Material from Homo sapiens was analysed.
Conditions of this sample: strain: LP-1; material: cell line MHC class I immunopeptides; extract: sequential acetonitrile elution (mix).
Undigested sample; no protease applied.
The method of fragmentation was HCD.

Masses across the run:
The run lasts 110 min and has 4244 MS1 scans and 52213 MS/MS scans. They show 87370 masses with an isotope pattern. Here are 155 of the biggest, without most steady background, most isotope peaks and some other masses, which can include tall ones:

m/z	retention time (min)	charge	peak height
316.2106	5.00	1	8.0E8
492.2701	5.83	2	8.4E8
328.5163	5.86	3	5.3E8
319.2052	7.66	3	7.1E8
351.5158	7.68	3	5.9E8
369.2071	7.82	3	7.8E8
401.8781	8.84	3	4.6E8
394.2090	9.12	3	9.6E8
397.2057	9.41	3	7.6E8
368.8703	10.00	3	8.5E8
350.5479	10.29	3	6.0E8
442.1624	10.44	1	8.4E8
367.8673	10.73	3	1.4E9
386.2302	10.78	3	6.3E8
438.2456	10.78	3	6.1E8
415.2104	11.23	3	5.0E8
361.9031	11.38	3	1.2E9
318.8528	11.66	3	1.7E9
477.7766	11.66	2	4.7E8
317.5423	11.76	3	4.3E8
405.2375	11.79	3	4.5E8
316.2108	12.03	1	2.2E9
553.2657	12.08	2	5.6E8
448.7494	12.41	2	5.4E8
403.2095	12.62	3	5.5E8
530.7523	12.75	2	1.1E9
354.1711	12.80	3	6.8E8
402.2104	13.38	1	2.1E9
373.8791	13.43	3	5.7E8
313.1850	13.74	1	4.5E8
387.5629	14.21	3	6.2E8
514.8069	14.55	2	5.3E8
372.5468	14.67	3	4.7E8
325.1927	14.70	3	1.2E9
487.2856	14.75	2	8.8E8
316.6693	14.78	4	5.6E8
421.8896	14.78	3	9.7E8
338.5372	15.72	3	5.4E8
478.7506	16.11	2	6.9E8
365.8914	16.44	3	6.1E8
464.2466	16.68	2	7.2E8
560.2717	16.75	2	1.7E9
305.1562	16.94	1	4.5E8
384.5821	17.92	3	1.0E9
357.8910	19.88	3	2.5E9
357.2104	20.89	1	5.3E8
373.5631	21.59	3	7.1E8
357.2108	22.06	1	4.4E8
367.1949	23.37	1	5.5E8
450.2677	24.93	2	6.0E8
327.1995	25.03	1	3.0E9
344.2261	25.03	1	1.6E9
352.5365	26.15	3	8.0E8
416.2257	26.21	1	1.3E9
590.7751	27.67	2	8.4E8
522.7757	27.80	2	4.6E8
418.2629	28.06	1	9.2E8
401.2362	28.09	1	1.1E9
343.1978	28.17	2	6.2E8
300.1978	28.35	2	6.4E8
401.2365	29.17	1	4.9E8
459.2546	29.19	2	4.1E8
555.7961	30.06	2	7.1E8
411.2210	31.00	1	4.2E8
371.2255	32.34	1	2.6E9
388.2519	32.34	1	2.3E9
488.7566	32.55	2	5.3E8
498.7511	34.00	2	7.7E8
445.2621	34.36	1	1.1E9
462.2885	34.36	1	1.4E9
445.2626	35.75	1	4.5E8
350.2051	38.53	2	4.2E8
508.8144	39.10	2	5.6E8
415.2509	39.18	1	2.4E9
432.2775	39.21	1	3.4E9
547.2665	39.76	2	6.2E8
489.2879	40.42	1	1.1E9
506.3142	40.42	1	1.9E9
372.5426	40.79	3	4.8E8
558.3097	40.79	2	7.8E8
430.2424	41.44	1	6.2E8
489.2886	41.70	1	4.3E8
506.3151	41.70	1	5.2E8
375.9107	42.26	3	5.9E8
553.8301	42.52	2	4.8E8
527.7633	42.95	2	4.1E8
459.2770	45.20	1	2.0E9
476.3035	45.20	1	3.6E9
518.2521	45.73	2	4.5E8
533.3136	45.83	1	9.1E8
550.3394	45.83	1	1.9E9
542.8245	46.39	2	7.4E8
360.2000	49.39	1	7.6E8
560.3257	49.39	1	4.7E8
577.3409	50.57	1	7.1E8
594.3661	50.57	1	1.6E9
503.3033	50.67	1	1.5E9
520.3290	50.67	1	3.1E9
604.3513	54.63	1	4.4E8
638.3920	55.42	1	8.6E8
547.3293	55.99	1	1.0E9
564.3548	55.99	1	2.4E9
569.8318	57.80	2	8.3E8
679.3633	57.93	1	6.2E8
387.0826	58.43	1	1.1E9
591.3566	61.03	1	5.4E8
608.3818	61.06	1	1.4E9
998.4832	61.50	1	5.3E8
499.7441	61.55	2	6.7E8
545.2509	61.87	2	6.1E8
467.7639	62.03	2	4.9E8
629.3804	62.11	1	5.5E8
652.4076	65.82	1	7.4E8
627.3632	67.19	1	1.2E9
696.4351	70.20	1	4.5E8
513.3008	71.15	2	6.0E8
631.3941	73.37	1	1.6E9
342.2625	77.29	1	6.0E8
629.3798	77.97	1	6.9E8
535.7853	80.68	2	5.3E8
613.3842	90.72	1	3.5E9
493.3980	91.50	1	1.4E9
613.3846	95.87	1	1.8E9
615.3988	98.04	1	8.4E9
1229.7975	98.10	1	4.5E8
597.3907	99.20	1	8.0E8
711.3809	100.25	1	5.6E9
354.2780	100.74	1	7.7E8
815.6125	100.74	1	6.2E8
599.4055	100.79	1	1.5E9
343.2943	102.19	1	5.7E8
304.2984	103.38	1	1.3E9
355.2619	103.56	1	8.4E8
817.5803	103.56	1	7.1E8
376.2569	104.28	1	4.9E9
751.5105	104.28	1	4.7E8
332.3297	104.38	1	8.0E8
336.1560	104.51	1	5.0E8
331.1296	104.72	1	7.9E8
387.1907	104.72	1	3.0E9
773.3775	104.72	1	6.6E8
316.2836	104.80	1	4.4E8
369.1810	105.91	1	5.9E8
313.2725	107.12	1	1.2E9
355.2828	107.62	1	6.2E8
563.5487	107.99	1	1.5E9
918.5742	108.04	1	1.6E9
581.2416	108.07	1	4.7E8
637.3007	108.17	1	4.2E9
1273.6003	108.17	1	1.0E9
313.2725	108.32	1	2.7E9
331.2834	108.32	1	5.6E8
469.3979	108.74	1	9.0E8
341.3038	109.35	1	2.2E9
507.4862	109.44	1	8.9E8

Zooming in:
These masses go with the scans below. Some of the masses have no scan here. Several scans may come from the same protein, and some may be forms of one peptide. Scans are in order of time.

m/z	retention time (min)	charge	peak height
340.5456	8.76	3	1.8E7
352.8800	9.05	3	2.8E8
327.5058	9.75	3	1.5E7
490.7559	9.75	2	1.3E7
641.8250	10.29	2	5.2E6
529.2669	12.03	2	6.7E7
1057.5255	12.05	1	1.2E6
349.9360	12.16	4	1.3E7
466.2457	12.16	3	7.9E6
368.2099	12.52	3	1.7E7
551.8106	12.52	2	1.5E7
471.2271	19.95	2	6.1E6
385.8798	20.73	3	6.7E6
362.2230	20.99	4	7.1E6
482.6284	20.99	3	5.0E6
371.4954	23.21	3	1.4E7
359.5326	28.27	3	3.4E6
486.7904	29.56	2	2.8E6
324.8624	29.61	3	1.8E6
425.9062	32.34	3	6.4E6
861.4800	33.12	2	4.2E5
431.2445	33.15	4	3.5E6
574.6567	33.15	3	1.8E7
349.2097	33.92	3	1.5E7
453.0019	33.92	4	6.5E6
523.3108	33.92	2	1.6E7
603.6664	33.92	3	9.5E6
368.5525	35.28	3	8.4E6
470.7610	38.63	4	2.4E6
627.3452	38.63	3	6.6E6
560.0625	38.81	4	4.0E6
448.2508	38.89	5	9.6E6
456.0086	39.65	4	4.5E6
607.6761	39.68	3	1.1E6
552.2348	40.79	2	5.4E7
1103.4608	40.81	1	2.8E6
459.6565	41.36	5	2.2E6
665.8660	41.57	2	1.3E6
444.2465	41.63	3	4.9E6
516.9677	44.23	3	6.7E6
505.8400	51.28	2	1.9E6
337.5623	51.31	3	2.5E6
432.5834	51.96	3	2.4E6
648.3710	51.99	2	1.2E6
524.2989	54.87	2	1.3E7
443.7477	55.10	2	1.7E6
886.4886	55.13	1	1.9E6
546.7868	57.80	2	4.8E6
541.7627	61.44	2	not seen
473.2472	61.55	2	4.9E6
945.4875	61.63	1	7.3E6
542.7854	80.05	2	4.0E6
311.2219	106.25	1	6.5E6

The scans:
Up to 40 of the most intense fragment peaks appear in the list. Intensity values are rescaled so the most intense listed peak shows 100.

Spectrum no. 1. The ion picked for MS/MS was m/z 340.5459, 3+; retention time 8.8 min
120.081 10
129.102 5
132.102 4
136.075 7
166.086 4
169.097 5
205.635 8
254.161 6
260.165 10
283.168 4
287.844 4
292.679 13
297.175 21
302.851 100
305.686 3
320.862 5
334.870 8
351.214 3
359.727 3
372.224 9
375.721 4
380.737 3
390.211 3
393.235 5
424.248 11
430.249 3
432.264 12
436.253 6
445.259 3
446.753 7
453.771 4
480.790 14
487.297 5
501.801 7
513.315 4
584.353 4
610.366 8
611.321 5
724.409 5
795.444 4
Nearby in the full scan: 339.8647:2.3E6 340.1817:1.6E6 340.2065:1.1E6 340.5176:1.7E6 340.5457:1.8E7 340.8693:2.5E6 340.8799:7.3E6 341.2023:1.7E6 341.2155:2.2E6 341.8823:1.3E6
Assignments: y1+ = 132.102; y4+ = 513.315; y5+ = 610.366; y5++ = 305.686; y7++ = 432.264; b2+ = 254.161; b3++ = 205.635; b6++ = 380.737; y5-NH3++ = 297.175; b3-NH3+ = 393.235; b6-NH3++ = 372.224; b7-NH3++ = 436.253; prec-NH3+++ = 334.870; internal PRP = 351.214
Rank 1: RPRPPRQL
Match probability: 0.99

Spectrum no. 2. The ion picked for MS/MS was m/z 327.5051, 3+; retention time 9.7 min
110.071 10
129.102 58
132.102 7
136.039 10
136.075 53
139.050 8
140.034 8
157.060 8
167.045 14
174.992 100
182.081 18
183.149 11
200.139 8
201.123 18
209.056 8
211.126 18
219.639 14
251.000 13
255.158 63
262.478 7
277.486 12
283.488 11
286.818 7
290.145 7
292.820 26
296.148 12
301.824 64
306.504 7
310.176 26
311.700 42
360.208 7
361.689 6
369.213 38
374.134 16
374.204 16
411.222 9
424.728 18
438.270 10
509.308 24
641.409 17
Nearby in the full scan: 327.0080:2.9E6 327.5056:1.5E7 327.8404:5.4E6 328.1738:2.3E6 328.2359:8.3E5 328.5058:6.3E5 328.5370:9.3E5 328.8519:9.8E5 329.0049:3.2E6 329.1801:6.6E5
Assignments: y1+ = 182.081; y2+ = 310.176; y3+ = 438.270; y3++ = 219.639; y4+ = 509.308; y4++ = 255.158; y5++ = 311.700; y6++ = 369.213; y3-NH3++ = 211.126; y6-H2O++ = 360.208; y7-H2O++ = 424.728; imm(Y) = 136.075
Rank 1: NEDLAKKY
Match probability: 0.99

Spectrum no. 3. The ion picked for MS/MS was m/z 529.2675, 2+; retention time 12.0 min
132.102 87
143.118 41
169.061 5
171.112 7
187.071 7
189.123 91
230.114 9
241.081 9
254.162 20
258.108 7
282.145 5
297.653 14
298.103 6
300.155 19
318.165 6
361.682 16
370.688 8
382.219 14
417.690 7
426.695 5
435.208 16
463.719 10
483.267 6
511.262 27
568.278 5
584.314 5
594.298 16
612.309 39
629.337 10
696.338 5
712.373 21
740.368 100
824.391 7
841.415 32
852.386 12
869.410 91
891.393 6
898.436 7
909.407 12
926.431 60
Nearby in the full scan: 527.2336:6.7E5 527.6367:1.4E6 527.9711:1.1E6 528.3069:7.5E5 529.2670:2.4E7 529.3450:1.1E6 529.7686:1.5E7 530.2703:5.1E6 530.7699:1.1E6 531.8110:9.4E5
Assignments: y1+ = 132.102; y2+ = 189.123; y3+ = 318.165; b2+ = 254.162; b3+ = 382.219; b4+ = 511.262; b5+ = 612.309; b6+ = 740.368; b6++ = 370.688; b7+ = 869.410; b7++ = 435.208; b8+ = 926.431; b8++ = 463.719; y2-H2O+ = 171.112; y3-H2O+ = 300.155; b5-H2O+ = 594.298; b5-H2O++ = 297.653; b6-H2O++ = 361.682; b7-NH3+ = 852.386; b7-NH3++ = 426.695; b8-NH3+ = 909.407; a4+ = 483.267; a5+ = 584.314; a6+ = 712.373; a7+ = 841.415; a8+ = 898.436; internal EG-H2O = 169.061; internal EG = 187.071; internal TQ = 230.114; internal QE = 258.108
Rank 1: RPQETQEGL
Match probability: 0.99

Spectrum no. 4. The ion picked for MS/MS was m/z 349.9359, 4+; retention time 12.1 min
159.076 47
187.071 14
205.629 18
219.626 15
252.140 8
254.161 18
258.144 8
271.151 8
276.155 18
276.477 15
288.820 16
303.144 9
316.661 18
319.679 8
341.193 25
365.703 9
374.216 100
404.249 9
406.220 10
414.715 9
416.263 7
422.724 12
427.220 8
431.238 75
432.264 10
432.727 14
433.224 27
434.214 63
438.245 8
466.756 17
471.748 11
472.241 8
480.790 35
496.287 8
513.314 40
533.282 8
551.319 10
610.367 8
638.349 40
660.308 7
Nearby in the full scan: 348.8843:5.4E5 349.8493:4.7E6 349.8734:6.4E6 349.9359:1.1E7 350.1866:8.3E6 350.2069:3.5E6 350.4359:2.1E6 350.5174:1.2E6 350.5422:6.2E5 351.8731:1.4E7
Assignments: y2+ = 276.155; y3+ = 404.249; y4+ = 551.319; y5+ = 638.349; y5++ = 319.679; y7++ = 432.727; y7+++ = 288.820; y10+++ = 433.224; b4+ = 533.282; y2-H2O+ = 258.144
Rank 1: VYRNPESFKEK
Match probability: 0.99

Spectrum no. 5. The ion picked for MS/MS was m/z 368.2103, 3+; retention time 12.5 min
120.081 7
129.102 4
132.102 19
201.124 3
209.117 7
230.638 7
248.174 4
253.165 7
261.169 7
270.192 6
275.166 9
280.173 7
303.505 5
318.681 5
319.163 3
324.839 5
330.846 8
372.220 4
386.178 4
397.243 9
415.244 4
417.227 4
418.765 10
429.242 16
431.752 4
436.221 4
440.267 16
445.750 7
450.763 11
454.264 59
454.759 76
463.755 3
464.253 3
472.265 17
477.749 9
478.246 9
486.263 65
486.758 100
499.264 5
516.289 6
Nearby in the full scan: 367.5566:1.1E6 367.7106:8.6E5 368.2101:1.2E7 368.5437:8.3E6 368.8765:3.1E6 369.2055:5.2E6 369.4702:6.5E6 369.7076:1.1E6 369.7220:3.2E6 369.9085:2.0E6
Assignments: y1+ = 132.102; y4+ = 516.289; b2+ = 270.192; b3+ = 417.227; b3++ = 209.117; b6++ = 372.220; b7++ = 429.242; b8++ = 486.263; y4-NH3+ = 499.264; y8-NH3++ = 486.758; b2-NH3+ = 253.165; b8-NH3++ = 477.749; b8-NH3++ isotope = 478.246
Rank 1: LRM(ox)AVRNNL
Match probability: 0.99

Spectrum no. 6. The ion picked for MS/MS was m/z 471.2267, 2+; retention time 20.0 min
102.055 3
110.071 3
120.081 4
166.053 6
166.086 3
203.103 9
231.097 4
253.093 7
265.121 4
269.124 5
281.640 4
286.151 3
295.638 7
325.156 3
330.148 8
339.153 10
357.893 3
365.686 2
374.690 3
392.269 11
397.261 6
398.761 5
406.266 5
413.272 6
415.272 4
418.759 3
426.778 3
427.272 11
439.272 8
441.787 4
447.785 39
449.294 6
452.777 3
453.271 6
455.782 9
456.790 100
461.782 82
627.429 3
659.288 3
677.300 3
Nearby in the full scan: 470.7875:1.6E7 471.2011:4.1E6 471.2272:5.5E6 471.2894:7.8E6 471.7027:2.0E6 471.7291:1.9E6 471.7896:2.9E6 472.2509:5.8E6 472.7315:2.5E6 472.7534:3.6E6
Assignments: y1+ = 166.086; b2+ = 253.093; b5++ = 295.638; b6+ = 677.300; b6++ = 339.153; b6-H2O+ = 659.288; b6-H2O++ = 330.148; imm(H) = 110.071; imm(F) = 120.081
Rank 1: DHVTHSVF
Match probability: 0.85

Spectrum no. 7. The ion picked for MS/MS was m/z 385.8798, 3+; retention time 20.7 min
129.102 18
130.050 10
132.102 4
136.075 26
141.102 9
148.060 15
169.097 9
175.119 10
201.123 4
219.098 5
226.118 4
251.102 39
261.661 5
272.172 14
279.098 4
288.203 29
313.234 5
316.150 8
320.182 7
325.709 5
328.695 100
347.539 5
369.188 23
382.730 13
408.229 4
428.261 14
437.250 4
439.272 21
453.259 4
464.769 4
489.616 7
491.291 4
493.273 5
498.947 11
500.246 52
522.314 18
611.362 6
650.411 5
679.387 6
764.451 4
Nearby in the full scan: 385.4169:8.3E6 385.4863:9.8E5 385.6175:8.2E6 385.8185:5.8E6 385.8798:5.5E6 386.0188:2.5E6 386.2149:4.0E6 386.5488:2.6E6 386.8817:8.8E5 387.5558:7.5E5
Assignments: y1+ = 175.119; y2+ = 272.172; y4+ = 522.314; y4++ = 261.661; y5+ = 650.411; y5++ = 325.709; y6+ = 764.451; y6++ = 382.730; y7++ = 439.272; y8+++ = 347.539; b2+ = 279.098; a2+ = 251.102; imm(Y) = 136.075
Rank 1: DYINKHLPR
Match probability: 0.99

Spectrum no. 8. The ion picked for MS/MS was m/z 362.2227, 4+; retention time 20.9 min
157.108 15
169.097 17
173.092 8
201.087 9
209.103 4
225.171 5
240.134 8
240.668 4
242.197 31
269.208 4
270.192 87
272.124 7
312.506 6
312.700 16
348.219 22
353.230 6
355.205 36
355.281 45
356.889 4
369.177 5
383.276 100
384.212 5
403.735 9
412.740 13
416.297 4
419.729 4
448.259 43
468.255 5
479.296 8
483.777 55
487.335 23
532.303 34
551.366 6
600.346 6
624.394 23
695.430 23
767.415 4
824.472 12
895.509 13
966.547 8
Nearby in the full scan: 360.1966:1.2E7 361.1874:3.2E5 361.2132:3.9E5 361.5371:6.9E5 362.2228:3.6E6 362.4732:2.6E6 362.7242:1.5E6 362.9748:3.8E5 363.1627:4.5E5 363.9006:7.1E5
Assignments: y3+ = 416.297; y4+ = 487.335; y5+ = 624.394; y5++ = 312.700; y6+ = 695.430; y6++ = 348.219; y7+ = 824.472; y7++ = 412.740; y8+ = 895.509; y8++ = 448.259; y9+ = 966.547; y9++ = 483.777; y10++ = 532.303; y10+++ = 355.205; b2+ = 270.192; b3+ = 383.276; b4++ = 240.668; b5+ = 551.366; y7-H2O++ = 403.735; a2+ = 242.197; a3+ = 355.281; internal PA = 169.097; internal AE-CO = 173.092; internal AE = 201.087; internal AH = 209.103; internal PAA = 240.134; internal AAE = 272.124; internal PAAE = 369.177
Rank 1: RLLPAAEAHARLK
Match probability: 0.99

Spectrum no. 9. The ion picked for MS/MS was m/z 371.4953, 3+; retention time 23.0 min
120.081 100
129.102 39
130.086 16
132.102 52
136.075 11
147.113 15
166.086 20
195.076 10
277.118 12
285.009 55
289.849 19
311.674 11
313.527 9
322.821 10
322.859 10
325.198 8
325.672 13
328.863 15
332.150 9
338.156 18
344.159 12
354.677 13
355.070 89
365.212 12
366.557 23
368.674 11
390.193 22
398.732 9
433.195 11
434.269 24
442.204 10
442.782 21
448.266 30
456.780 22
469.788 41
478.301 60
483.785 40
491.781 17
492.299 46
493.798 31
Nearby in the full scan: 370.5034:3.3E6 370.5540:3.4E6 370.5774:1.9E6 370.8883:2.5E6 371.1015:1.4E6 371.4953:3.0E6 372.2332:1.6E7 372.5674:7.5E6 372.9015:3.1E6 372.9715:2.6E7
Assignments: y1+ = 166.086; y2-H2O+ = 277.118; b5-H2O++ = 332.150; imm(F) = 120.081
Rank 1: EEM(ox)KFHEF
Match probability: 0.60

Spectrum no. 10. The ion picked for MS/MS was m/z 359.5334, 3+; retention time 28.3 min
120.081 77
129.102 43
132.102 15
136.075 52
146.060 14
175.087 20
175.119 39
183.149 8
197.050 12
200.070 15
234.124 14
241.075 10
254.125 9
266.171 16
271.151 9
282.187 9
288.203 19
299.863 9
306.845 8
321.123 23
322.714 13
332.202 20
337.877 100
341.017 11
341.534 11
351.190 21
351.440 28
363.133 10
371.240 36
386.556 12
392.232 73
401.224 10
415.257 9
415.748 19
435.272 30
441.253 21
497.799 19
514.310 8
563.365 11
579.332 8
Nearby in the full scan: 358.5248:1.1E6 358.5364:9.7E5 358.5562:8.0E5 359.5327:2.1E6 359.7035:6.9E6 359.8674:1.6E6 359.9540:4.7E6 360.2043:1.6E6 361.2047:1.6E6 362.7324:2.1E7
Assignments: y1+ = 175.119; y2+ = 288.203; y3+ = 435.272; y4+ = 563.365; y4++ = 282.187; y7-NH3++ = 415.748; imm(F) = 120.081
Rank 1: DNQGVKFLR
Match probability: 0.90

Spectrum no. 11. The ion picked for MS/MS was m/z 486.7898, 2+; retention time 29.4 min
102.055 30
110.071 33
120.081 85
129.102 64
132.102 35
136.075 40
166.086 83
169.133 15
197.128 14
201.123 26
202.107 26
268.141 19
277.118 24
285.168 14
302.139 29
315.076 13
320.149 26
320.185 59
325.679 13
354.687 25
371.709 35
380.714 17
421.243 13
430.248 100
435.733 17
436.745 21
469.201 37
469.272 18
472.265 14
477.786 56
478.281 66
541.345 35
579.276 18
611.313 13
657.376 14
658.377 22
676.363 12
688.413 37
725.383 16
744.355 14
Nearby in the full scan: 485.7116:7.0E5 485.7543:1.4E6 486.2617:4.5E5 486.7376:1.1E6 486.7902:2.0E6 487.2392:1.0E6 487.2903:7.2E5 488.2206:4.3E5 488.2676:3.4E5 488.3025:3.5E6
Assignments: y1+ = 132.102; y5+ = 541.345; y6+ = 688.413; b2+ = 285.168; b6++ = 371.709; b7++ = 421.243; b2-NH3+ = 268.141; b6-NH3+ = 725.383; prec-H2O++ = 477.786; prec-NH3++ = 478.281; imm(F) = 120.081
Rank 1: QRFPGRVL
Match probability: 0.98

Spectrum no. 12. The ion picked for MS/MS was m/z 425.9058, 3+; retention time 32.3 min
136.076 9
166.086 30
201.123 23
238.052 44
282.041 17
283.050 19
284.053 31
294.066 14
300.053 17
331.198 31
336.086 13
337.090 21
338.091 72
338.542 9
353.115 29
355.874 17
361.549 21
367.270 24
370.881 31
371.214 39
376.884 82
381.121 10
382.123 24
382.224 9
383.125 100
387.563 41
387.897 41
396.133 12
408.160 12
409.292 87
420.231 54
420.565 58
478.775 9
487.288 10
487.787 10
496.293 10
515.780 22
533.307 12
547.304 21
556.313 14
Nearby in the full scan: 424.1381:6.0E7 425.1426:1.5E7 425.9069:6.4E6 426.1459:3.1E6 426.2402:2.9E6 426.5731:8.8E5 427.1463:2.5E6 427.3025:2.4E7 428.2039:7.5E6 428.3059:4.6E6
Assignments: y1+ = 166.086; y8+++ = 387.563; b7++ = 487.288; b7-NH3++ = 478.775; b8-NH3++ = 547.304; prec-NH3+++ = 420.231; imm(Y) = 136.076; y8+++ isotope = 387.897; prec-NH3+++ isotope = 420.565; b7++ isotope = 487.787
Rank 1: DRYLRRLHF
Match probability: 0.80

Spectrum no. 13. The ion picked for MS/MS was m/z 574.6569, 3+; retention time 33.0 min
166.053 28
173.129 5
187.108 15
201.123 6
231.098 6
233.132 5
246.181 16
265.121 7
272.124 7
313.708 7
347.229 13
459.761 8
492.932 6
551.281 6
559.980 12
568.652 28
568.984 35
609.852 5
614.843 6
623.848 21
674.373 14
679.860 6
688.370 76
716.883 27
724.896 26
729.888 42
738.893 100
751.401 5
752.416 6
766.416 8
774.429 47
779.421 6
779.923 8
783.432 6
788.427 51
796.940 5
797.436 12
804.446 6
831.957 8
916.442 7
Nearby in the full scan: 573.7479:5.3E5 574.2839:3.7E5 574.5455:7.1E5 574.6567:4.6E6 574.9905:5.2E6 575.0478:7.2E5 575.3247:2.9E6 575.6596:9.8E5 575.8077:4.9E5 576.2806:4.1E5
Assignments: y2+ = 246.181; y3+ = 347.229; y7+ = 804.446; y13++ = 783.432; b5++ = 313.708; b7++ = 459.761; b10++ = 623.848; b11++ = 688.370; b12++ = 738.893; b13++ = 788.427; y11-H2O++ = 674.373; y13-H2O++ = 774.429; b10-H2O++ = 614.843; b11-NH3++ = 679.860; b12-H2O++ = 729.888; b13-H2O++ = 779.421; prec-H2O+++ = 568.652; prec-NH3+++ = 568.984; internal TV-CO = 173.129; internal TV = 201.123; internal TE = 231.098; b13-H2O++ isotope = 779.923
Rank 1: RTVIRYELNTETVK
Match probability: 0.99

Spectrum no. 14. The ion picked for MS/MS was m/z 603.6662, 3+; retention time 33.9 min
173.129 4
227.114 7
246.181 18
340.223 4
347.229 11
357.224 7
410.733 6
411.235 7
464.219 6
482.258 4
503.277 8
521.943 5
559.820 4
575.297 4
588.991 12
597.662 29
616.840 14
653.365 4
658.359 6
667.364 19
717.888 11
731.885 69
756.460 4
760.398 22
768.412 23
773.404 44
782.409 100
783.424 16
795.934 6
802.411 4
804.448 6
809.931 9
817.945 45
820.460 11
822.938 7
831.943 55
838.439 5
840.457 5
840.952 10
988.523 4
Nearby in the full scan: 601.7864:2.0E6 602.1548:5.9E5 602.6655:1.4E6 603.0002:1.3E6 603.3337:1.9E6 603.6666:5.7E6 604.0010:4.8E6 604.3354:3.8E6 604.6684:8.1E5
Compared with scan 13, this peptide measures about 87.03 Da heavier. The peaks in common include scan 13's y2+, y3+, y7+ and y13++. Moved by the same mass, divided by the ion's charge: that scan's b5++ to 357.224 (b6++ here), b7++ to 503.277 (b8++ here), b10++ to 667.364 (b11++ here), b11++ to 731.885 (b12++ here), b12++ to 782.409 (b13++ here).
Assignments: y2+ = 246.181; y3+ = 347.229; y7+ = 804.448; y13++ = 783.424; b6++ = 357.224; b8++ = 503.277; b9++ = 559.820; b10++ = 616.840; b11++ = 667.364; b12++ = 731.885; b13++ = 782.409; b14++ = 831.943; b2-NH3+ = 227.114; b8-NH3+ = 988.523; b11-H2O++ = 658.359; b13-H2O++ = 773.404; b14-H2O++ = 822.938; prec-H2O+++ = 597.662
Rank 1: SRTVIRYELNTETVK
Match probability: 0.99

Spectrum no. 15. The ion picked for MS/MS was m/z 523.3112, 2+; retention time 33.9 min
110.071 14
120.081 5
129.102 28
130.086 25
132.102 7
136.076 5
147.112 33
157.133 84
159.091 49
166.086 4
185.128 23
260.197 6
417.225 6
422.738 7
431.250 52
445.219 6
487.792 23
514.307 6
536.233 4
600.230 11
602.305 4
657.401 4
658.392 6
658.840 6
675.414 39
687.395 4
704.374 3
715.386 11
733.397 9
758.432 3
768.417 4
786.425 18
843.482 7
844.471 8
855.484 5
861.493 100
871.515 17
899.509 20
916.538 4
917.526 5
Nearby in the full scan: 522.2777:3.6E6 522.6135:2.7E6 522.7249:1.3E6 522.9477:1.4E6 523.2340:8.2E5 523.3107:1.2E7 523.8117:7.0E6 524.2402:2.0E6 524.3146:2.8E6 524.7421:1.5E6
Assignments: y1+ = 147.112; y2+ = 260.197; y6+ = 675.414; y7+ = 861.493; y7++ = 431.250; y8++ = 487.792; b2+ = 185.128; b7+ = 786.425; b8+ = 899.509; y1-H2O+ = 129.102; y1-NH3+ = 130.086; y6-H2O+ = 657.401; y6-NH3+ = 658.392; y7-H2O+ = 843.482; y7-NH3+ = 844.471; y7-NH3++ = 422.738; b7-H2O+ = 768.417; a2+ = 157.133; a7+ = 758.432; a8+ = 871.515; prec-H2O++ = 514.307; imm(W) = 159.091
Rank 1: ALWGRTTLK
Match probability: 0.99

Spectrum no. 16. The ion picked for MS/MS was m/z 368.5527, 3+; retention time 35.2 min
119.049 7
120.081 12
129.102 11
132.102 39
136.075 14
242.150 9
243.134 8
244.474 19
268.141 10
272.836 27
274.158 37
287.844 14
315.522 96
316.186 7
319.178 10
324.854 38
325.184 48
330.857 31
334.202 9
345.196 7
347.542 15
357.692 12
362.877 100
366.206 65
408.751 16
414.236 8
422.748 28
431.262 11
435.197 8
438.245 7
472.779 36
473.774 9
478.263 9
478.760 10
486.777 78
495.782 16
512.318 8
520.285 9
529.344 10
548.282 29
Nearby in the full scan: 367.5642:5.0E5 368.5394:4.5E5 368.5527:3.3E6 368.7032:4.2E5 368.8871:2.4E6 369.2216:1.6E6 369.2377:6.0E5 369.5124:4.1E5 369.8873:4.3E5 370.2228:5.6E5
Assignments: y1+ = 132.102; y4+ = 529.344; b2+ = 268.141; b4+ = 438.245; b6++ = 366.206; b7++ = 422.748; b8++ = 486.777; y2-H2O+ = 242.150; y2-NH3+ = 243.134; y4-NH3+ = 512.318; b6-NH3++ = 357.692; b7-NH3++ = 414.236; b8-NH3++ = 478.263; prec-NH3+++ = 362.877; b8-NH3++ isotope = 478.760
Rank 1: (pyro)-QRLGHRLQL
Match probability: 0.99

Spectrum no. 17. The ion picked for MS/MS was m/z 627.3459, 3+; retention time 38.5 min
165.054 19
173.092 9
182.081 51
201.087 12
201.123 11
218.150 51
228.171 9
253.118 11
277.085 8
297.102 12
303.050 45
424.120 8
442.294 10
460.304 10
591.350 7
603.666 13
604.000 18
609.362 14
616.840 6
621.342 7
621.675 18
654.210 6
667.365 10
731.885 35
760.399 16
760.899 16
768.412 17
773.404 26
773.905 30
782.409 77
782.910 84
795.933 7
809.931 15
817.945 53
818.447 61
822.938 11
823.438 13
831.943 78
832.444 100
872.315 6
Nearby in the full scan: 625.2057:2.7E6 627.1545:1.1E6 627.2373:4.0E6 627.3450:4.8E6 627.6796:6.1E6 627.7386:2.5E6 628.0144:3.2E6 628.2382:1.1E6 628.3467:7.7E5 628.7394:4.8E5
Compared with scan 14, this peptide measures about 71.04 Da heavier. The peaks in common include that scan's b10++, b11++, b12++, b13++ and b14++.
Assignments: y2+ = 218.150; b10++ = 616.840; b11++ = 667.365; b12++ = 731.885; b13++ = 782.409; b14++ = 831.943; y2-NH3+ = 201.123; b13-H2O++ = 773.404; b14-H2O++ = 822.938; prec-H2O+++ = 621.342; prec-NH3+++ = 621.675; internal VK = 228.171; b13-H2O++ isotope = 773.905; b13++ isotope = 782.910; b14-H2O++ isotope = 823.438; b14++ isotope = 832.444
Rank 1: SRTVIRYELNTETVKA
Match probability: 0.90

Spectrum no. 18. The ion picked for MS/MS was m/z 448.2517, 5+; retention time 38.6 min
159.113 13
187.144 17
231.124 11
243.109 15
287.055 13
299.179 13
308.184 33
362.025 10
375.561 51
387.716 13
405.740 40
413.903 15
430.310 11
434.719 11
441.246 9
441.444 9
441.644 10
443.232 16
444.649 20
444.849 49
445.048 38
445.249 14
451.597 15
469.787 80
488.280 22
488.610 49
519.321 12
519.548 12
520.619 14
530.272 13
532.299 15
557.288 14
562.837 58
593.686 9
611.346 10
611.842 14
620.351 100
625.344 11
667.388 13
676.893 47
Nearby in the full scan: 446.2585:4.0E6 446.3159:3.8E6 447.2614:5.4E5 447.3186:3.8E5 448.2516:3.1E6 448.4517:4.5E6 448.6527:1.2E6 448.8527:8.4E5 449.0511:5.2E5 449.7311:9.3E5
Assignments: y6++ = 405.740; y7++ = 469.787; y8++ = 519.321; y9++ = 562.837; y9+++ = 375.561; y10++ = 620.351; y10+++ = 413.903; y11++ = 676.893; y11+++ = 451.597; y13+++ = 532.299; b4+ = 530.272; b7++ = 443.232; b9++ = 557.288; y10-H2O++ = 611.346; y10-NH3++ = 611.842; b5-H2O+ = 625.344; b7-NH3++ = 434.719; prec-H2O^5 = 444.649; prec-NH3^5 = 444.849; internal NQ = 243.109; prec-NH3^5 isotope = 445.048; prec-NH3^5 2nd isotope = 445.249
Rank 1: YKHTLNQIDSVKVWPRRP
Match probability: 0.90

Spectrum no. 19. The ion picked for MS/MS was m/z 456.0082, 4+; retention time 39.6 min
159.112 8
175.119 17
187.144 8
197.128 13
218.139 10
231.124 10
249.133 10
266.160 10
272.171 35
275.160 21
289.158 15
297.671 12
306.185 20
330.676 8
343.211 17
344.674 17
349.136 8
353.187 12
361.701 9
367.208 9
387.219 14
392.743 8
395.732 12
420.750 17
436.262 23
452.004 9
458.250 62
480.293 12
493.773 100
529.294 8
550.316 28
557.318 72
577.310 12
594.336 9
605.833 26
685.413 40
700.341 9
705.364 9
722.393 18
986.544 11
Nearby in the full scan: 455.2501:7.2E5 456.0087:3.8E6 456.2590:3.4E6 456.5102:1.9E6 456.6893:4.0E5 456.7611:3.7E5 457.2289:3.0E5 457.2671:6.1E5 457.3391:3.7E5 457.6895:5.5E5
Assignments: y1+ = 175.119; y2+ = 272.171; y3+ = 458.250; y4+ = 557.318; y5+ = 685.413; y5++ = 343.211; y6++ = 392.743; y7++ = 436.262; y8+ = 986.544; y8++ = 493.773; y9++ = 550.316; b2+ = 266.160; b3+ = 367.208; b4+ = 480.293; b5+ = 594.336; b5++ = 297.671; b6+ = 722.393; b6++ = 361.701; y10-NH3++ = 605.833; b2-NH3+ = 249.133; b5-NH3+ = 577.310; b5-NH3++ = 289.158; b6-NH3+ = 705.364; b6-NH3++ = 353.187
Rank 1: KHTLNQIDSVKVWPR
Match probability: 0.99

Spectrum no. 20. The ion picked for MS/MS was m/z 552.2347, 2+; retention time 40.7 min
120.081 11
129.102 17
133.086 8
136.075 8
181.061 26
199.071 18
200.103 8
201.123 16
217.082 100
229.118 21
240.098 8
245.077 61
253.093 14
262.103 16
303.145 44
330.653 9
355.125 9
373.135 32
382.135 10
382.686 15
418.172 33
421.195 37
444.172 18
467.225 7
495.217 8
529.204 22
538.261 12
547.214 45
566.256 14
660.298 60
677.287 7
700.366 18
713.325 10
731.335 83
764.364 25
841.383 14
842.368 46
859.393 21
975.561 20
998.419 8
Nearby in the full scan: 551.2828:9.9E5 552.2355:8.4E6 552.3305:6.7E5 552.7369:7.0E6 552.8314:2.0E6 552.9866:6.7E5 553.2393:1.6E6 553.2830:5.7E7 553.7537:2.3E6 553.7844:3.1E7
Assignments: y2+ = 303.145; y3+ = 418.172; y4+ = 547.214; y5+ = 660.298; y5++ = 330.653; y6+ = 731.335; y7+ = 859.393; b2+ = 245.077; b3+ = 373.135; b4+ = 444.172; y4-H2O+ = 529.204; y6-H2O+ = 713.325; y7-H2O+ = 841.383; y7-NH3+ = 842.368; y7-H2O++ = 421.195; b3-H2O+ = 355.125; a2+ = 217.082; internal QA = 200.103; internal DH = 253.093; internal EDH = 382.135; internal LEDH = 495.217; imm(F) = 120.081
Rank 1: DEQALEDHF
Match probability: 0.99

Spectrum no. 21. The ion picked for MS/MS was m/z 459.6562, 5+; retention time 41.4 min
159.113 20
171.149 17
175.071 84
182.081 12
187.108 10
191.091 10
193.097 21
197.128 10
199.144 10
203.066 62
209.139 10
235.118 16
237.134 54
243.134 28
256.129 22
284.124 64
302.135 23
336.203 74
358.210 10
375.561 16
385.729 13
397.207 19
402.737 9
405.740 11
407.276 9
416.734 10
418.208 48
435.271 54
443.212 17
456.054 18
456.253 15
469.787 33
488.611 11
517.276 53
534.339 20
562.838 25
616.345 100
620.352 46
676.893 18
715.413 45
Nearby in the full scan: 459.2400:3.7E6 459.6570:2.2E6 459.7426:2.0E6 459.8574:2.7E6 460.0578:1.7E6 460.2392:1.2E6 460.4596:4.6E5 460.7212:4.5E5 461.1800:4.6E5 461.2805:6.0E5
Against scan 18, this peptide measures about 57.02 Da heavier. Shared peaks include that scan's y6++, y7++, y9++, y9+++, y10++ and y11++.
Assignments: y6++ = 405.740; y7++ = 469.787; y9++ = 562.838; y9+++ = 375.561; y10++ = 620.352; y11++ = 676.893; a2+ = 193.097; prec-H2O^5 = 456.054; prec-NH3^5 = 456.253
Rank 1: GYKHTLNQIDSVKVWPRRP
Match probability: 0.90

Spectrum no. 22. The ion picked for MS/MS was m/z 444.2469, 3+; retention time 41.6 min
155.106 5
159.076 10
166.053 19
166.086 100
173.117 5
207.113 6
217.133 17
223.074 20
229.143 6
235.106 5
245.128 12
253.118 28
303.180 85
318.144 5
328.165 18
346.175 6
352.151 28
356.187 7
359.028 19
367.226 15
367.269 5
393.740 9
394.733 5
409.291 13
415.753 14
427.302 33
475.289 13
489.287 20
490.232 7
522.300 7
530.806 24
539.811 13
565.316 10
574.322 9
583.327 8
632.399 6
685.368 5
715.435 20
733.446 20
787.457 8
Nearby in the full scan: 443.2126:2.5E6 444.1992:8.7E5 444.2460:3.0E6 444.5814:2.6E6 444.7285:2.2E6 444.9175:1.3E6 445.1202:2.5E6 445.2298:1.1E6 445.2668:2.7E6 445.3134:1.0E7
Assignments: y1+ = 166.086; y2+ = 253.118; b5+ = 632.399; b6+ = 733.446; b6++ = 367.226; b7++ = 415.753; b8++ = 489.287; b9++ = 539.811; b10++ = 583.327; y2-H2O+ = 235.106; b6-H2O+ = 715.435; b9-H2O++ = 530.806; b10-H2O++ = 574.322; internal PF-CO = 217.133; internal PF = 245.128; internal TPF-H2O = 328.165; internal TPF = 346.175
Rank 1: KPRHITPFTSF
Match probability: 0.99

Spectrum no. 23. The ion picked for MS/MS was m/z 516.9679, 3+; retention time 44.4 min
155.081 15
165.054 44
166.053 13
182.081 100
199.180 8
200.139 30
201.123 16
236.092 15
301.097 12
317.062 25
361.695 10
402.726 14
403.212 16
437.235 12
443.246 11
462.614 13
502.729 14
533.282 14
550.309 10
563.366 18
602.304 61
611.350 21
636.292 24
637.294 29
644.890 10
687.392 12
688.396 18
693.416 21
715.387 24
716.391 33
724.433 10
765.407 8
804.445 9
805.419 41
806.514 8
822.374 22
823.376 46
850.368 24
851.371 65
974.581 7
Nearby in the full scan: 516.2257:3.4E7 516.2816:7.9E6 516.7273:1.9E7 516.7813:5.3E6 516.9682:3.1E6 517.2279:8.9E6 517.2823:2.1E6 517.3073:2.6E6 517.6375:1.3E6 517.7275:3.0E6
Assignments: y5+ = 611.350; y6+ = 724.433; y8+ = 974.581; y12++ = 693.416; y12+++ = 462.614
Rank 1: YPSKVHILPRPLE
Match probability: 0.90

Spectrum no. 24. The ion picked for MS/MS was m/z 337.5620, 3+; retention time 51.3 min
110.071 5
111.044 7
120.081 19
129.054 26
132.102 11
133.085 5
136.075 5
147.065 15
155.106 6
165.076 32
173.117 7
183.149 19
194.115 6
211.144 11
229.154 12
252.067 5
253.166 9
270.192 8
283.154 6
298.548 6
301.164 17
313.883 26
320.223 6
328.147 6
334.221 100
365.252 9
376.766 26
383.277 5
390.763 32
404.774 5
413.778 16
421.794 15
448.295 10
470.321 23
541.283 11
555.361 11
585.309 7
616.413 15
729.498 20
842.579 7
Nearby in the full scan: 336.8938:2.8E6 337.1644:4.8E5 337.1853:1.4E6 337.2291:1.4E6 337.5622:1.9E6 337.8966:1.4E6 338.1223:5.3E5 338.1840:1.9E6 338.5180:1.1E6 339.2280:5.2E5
Assignments: y1+ = 132.102; y5+ = 616.413; y6+ = 729.498; y6++ = 365.252; y7+ = 842.579; y7++ = 421.794; y8++ = 470.321; y8+++ = 313.883
Rank 1: APLLKRLSL
Match probability: 0.99

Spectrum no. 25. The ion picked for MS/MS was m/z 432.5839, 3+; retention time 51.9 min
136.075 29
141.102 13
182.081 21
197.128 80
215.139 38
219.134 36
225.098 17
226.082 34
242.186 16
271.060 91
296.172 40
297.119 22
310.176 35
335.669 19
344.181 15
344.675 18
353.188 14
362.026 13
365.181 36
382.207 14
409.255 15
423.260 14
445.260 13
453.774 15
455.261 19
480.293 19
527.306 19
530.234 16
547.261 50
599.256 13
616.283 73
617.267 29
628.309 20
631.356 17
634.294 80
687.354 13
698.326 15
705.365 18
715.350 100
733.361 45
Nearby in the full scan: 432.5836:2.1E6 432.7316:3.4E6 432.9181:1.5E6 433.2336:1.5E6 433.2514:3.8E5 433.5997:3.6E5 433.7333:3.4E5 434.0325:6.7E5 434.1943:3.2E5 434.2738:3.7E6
Assignments: y1+ = 182.081; y2+ = 310.176; y3+ = 423.260; y7++ = 453.774; y8++ = 527.306; y7-NH3++ = 445.260; a2+ = 215.139; imm(Y) = 136.075
Rank 1: EIFNKQILKY
Match probability: 0.99

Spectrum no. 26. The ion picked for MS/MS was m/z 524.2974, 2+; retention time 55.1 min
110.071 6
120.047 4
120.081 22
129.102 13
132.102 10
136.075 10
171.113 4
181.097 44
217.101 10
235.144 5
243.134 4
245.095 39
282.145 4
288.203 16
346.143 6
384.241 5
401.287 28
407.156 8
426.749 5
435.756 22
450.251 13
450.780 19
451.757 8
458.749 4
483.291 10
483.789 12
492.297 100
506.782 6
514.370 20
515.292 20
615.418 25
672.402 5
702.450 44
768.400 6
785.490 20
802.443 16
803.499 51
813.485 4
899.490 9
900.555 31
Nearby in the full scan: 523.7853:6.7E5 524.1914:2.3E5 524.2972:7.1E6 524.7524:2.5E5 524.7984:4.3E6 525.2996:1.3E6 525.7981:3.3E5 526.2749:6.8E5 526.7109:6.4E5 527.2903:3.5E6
Assignments: y1+ = 132.102; y2+ = 288.203; y3+ = 401.287; y4+ = 514.370; y5+ = 615.418; y6+ = 702.450; y7+ = 803.499; y8+ = 900.555; y8++ = 450.780; b2+ = 245.095; b3+ = 346.143; b8++ = 458.749; y7-H2O+ = 785.490; b2-CH4SO+ = 181.097; b3-CH4SO+ = 282.145; a1+ = 120.047; a2+ = 217.101; prec-CH4SO++ = 492.297; prec-H2O++ = 515.292
Rank 1: M(ox)PTSTILRL
Match probability: 0.99

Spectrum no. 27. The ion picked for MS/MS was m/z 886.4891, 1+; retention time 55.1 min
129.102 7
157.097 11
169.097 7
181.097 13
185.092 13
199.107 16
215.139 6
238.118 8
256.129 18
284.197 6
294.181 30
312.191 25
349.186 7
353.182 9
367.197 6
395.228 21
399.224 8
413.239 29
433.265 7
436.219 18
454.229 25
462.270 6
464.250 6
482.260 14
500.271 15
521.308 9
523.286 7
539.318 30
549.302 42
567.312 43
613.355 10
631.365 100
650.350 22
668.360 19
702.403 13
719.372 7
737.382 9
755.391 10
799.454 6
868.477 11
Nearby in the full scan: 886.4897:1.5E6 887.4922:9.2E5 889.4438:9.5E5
Assignments: y4+ = 433.265; y6+ = 631.365; y7+ = 702.403; y8+ = 799.454; b2+ = 185.092; b3+ = 256.129; b4+ = 353.182; b5+ = 454.229; b6+ = 567.312; b7+ = 668.360; b8+ = 755.391; y6-H2O+ = 613.355; b5-H2O+ = 436.219; b6-H2O+ = 549.302; b7-H2O+ = 650.350; b8-H2O+ = 737.382; a2+ = 157.097; a6+ = 539.318; prec-H2O+ = 868.477; internal PA = 169.097; internal PT-H2O = 181.097; internal PT = 199.107; internal TI = 215.139; internal PTI-H2O = 294.181; internal PTI = 312.191; internal PAPT = 367.197; internal PTIT = 413.239; internal PTITS = 500.271
Rank 1: SPAPTITSL
Match probability: 0.99

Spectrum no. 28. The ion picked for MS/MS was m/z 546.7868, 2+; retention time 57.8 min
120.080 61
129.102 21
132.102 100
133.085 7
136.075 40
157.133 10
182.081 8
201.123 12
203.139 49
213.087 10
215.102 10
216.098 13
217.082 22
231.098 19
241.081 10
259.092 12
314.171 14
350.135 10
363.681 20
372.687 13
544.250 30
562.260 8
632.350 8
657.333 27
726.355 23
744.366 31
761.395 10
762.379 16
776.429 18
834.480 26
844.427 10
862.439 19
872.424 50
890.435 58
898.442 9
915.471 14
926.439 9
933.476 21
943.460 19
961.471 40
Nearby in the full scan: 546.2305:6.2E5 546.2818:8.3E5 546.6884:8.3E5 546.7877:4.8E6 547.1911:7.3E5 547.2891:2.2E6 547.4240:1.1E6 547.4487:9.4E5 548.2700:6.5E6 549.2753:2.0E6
Assignments: y1+ = 132.102; y2+ = 203.139; y7+ = 834.480; b2+ = 259.092; b4+ = 562.260; b6+ = 762.379; b7+ = 890.435; b8+ = 961.471; y3-NH3+ = 314.171; b2-H2O+ = 241.081; b4-H2O+ = 544.250; b5-H2O+ = 657.333; b6-H2O+ = 744.366; b6-H2O++ = 372.687; b7-H2O+ = 872.424; b8-H2O+ = 943.460; a2+ = 231.098; a7+ = 862.439; a8+ = 933.476; internal LS = 201.123; internal SQ = 216.098; imm(F) = 120.080
Rank 1: EEFRLSQAL
Match probability: 0.99

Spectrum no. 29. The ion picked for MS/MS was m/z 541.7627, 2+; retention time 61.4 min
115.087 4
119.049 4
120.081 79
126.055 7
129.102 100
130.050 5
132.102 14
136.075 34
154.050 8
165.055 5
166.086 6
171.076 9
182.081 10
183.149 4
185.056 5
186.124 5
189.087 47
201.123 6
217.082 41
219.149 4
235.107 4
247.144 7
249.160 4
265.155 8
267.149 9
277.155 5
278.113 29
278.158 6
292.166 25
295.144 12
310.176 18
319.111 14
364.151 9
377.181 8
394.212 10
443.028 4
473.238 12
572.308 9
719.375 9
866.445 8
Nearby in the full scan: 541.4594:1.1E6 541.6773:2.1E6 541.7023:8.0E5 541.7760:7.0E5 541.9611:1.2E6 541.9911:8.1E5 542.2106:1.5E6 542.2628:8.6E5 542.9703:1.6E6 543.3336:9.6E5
Assignments: y1+ = 182.081; y2+ = 310.176; y3+ = 473.238; y4+ = 572.308; y5+ = 719.375; y6+ = 866.445; b2+ = 217.082; b3+ = 364.151; y2-H2O+ = 292.166; a2+ = 189.087; internal FV-CO = 219.149; internal FV = 247.144; internal FF-CO = 267.149; internal FF = 295.144; internal FFV = 394.212; imm(F) = 120.081; imm(Y) = 136.075
Rank 1: SEFFVYKY
Match probability: 0.99

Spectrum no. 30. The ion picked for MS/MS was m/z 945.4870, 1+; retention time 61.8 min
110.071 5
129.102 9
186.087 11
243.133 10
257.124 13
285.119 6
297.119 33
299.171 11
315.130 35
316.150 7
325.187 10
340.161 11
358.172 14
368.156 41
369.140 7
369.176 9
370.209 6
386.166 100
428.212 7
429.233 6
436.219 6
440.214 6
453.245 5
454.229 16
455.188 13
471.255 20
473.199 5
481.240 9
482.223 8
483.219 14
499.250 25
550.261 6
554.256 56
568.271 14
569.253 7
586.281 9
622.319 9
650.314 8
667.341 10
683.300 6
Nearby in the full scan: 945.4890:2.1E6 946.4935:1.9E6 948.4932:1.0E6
Assignments: b3+ = 315.130; b4+ = 386.166; b5+ = 499.250; b6+ = 586.281; y2-H2O+ = 243.133; y4-H2O+ = 429.233; b4-H2O+ = 368.156; b4-NH3+ = 369.140; b5-H2O+ = 481.240; b5-NH3+ = 482.223; b6-H2O+ = 568.271; b6-NH3+ = 569.253; b7-H2O+ = 667.341; a4+ = 358.172; a5+ = 471.255; internal AN = 186.087; internal ANA = 257.124; internal NAI = 299.171; internal SVE = 316.150; internal ANAI = 370.209
Rank 1: EANAISVEL
Match probability: 0.99

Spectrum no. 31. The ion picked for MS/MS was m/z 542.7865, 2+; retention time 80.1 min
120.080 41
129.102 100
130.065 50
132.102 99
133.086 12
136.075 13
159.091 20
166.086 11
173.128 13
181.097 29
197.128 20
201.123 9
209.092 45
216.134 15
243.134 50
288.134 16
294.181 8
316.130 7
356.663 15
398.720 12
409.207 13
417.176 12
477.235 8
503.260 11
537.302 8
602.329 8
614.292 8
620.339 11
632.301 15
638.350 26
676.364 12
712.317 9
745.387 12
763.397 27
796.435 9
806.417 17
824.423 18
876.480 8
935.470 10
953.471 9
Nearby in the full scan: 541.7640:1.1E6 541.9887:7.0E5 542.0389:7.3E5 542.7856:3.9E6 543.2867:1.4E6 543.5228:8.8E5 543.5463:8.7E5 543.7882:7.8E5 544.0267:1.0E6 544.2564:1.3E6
Assignments: y1+ = 132.102; y5+ = 676.364; y6+ = 763.397; y7+ = 876.480; b2+ = 209.092; b4+ = 409.207; b5+ = 537.302; b6+ = 638.350; b7+ = 824.423; b8+ = 953.471; b8++ = 477.235; y2-H2O+ = 243.134; y6-H2O+ = 745.387; b6-H2O+ = 620.339; b7-H2O+ = 806.417; a2+ = 181.097; a3+ = 294.181; a7+ = 796.435; internal LS-CO = 173.128; internal LS = 201.123; internal SK = 216.134; internal TW = 288.134; internal WE = 316.130; internal TWE = 417.176; internal SKTW = 503.260; imm(W) = 159.091
Rank 1: (pyro)-QPLSKTWEL
Match probability: 0.99

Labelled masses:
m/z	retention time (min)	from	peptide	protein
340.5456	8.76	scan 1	RPRPPRQL	HNRNPDL
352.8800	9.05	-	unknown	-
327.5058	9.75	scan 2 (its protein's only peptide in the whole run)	NEDLAKKY	SNRK (rests on one peptide)
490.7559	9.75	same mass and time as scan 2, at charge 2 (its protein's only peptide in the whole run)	NEDLAKKY	SNRK (rests on one peptide)
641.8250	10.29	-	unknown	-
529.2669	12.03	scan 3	RPQETQEGL	MYOC
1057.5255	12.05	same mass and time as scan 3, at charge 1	RPQETQEGL	MYOC
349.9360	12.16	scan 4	VYRNPESFKEK	HIGD2A
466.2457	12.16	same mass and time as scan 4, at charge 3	VYRNPESFKEK	HIGD2A
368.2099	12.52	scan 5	LRM(ox)AVRNNL	CLTC
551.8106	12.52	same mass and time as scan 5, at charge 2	LRM(ox)AVRNNL	CLTC
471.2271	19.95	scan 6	DHVTHSVF	ZBTB41
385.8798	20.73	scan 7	DYINKHLPR	AHSG of Bos taurus, a contaminant
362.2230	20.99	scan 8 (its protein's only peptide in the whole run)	RLLPAAEAHARLK	TRIM72 (rests on one peptide)
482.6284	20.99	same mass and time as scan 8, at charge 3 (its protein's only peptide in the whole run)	RLLPAAEAHARLK	TRIM72 (rests on one peptide)
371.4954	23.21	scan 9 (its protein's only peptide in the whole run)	EEM(ox)KFHEF (uncertain)	HIF1AN, if the peptide is right (rests on one peptide)
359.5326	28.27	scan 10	DNQGVKFLR	DGKH (or a close relative)
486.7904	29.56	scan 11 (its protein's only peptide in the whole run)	QRFPGRVL	THEM6 (rests on one peptide)
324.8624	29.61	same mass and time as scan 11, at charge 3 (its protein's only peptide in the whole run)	QRFPGRVL	THEM6 (rests on one peptide)
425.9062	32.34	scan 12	DRYLRRLHF (uncertain)	SNAPC4, if the peptide is right
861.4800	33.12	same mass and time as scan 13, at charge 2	RTVIRYELNTETVK	MYOC
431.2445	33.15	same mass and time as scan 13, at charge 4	RTVIRYELNTETVK	MYOC
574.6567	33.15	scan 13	RTVIRYELNTETVK	MYOC
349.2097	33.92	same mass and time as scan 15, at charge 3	ALWGRTTLK	DAP3
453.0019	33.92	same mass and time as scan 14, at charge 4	SRTVIRYELNTETVK	MYOC
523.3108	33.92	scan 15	ALWGRTTLK	DAP3
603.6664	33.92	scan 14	SRTVIRYELNTETVK	MYOC
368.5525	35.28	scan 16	(pyro)-QRLGHRLQL	TRIO
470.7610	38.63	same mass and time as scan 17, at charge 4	SRTVIRYELNTETVKA	MYOC
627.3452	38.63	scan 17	SRTVIRYELNTETVKA	MYOC
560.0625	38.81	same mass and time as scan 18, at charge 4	YKHTLNQIDSVKVWPRRP	AHSG of Bos taurus, a contaminant
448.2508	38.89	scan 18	YKHTLNQIDSVKVWPRRP	AHSG of Bos taurus, a contaminant
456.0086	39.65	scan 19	KHTLNQIDSVKVWPR	AHSG of Bos taurus, a contaminant
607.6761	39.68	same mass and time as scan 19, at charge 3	KHTLNQIDSVKVWPR	AHSG of Bos taurus, a contaminant
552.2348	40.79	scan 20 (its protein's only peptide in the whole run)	DEQALEDHF	RBM3 (rests on one peptide)
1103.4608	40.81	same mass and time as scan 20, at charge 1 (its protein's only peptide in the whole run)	DEQALEDHF	RBM3 (rests on one peptide)
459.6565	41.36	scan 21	GYKHTLNQIDSVKVWPRRP	AHSG of Bos taurus, a contaminant
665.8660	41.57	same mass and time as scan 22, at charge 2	KPRHITPFTSF	MTOR
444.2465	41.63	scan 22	KPRHITPFTSF	MTOR
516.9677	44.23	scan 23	YPSKVHILPRPLE	MYOC
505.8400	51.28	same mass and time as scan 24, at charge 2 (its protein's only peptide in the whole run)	APLLKRLSL	ALDH18A1 (rests on one peptide)
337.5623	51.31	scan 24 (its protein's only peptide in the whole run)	APLLKRLSL	ALDH18A1 (rests on one peptide)
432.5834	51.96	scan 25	EIFNKQILKY	FAT4
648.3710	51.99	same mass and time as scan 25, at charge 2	EIFNKQILKY	FAT4
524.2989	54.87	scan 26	M(ox)PTSTILRL	HUWE1
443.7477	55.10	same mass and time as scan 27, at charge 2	SPAPTITSL	HUWE1
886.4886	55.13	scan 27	SPAPTITSL	HUWE1
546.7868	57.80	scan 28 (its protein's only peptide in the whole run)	EEFRLSQAL	ZNF142 (rests on one peptide)
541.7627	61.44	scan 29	SEFFVYKY	ZBTB41
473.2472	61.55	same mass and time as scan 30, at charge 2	EANAISVEL	KIF1A (or a close relative)
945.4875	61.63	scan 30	EANAISVEL	KIF1A (or a close relative)
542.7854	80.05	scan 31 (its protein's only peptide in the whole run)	(pyro)-QPLSKTWEL	RNF2 (rests on one peptide)
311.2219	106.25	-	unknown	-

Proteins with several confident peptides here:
- Scans 3, 13, 14, 17 and 23: 5 peptides of Myocilin (MYOC, Q99972). These scans cover residues 109-117, 311-323 and 341-356 of its 504 residues.
- Scans 6 and 29: 2 peptides of Zinc finger and BTB domain-containing protein 41 (ZBTB41, Q5SVQ8). These scans cover residues 129-136 and 146-153 of its 909 residues.
- Scans 7, 18, 19 and 21: 4 peptides of Alpha-2-HS-glycoprotein (AHSG, P12763, Bos taurus), a common contaminant. These scans cover residues 46-73 of its 359 residues.
- Scans 26 and 27: 2 peptides of E3 ubiquitin-protein ligase HUWE1 (HUWE1, Q7Z6Z7). These scans cover residues 2066-2074 and 2826-2834 of its 4374 residues.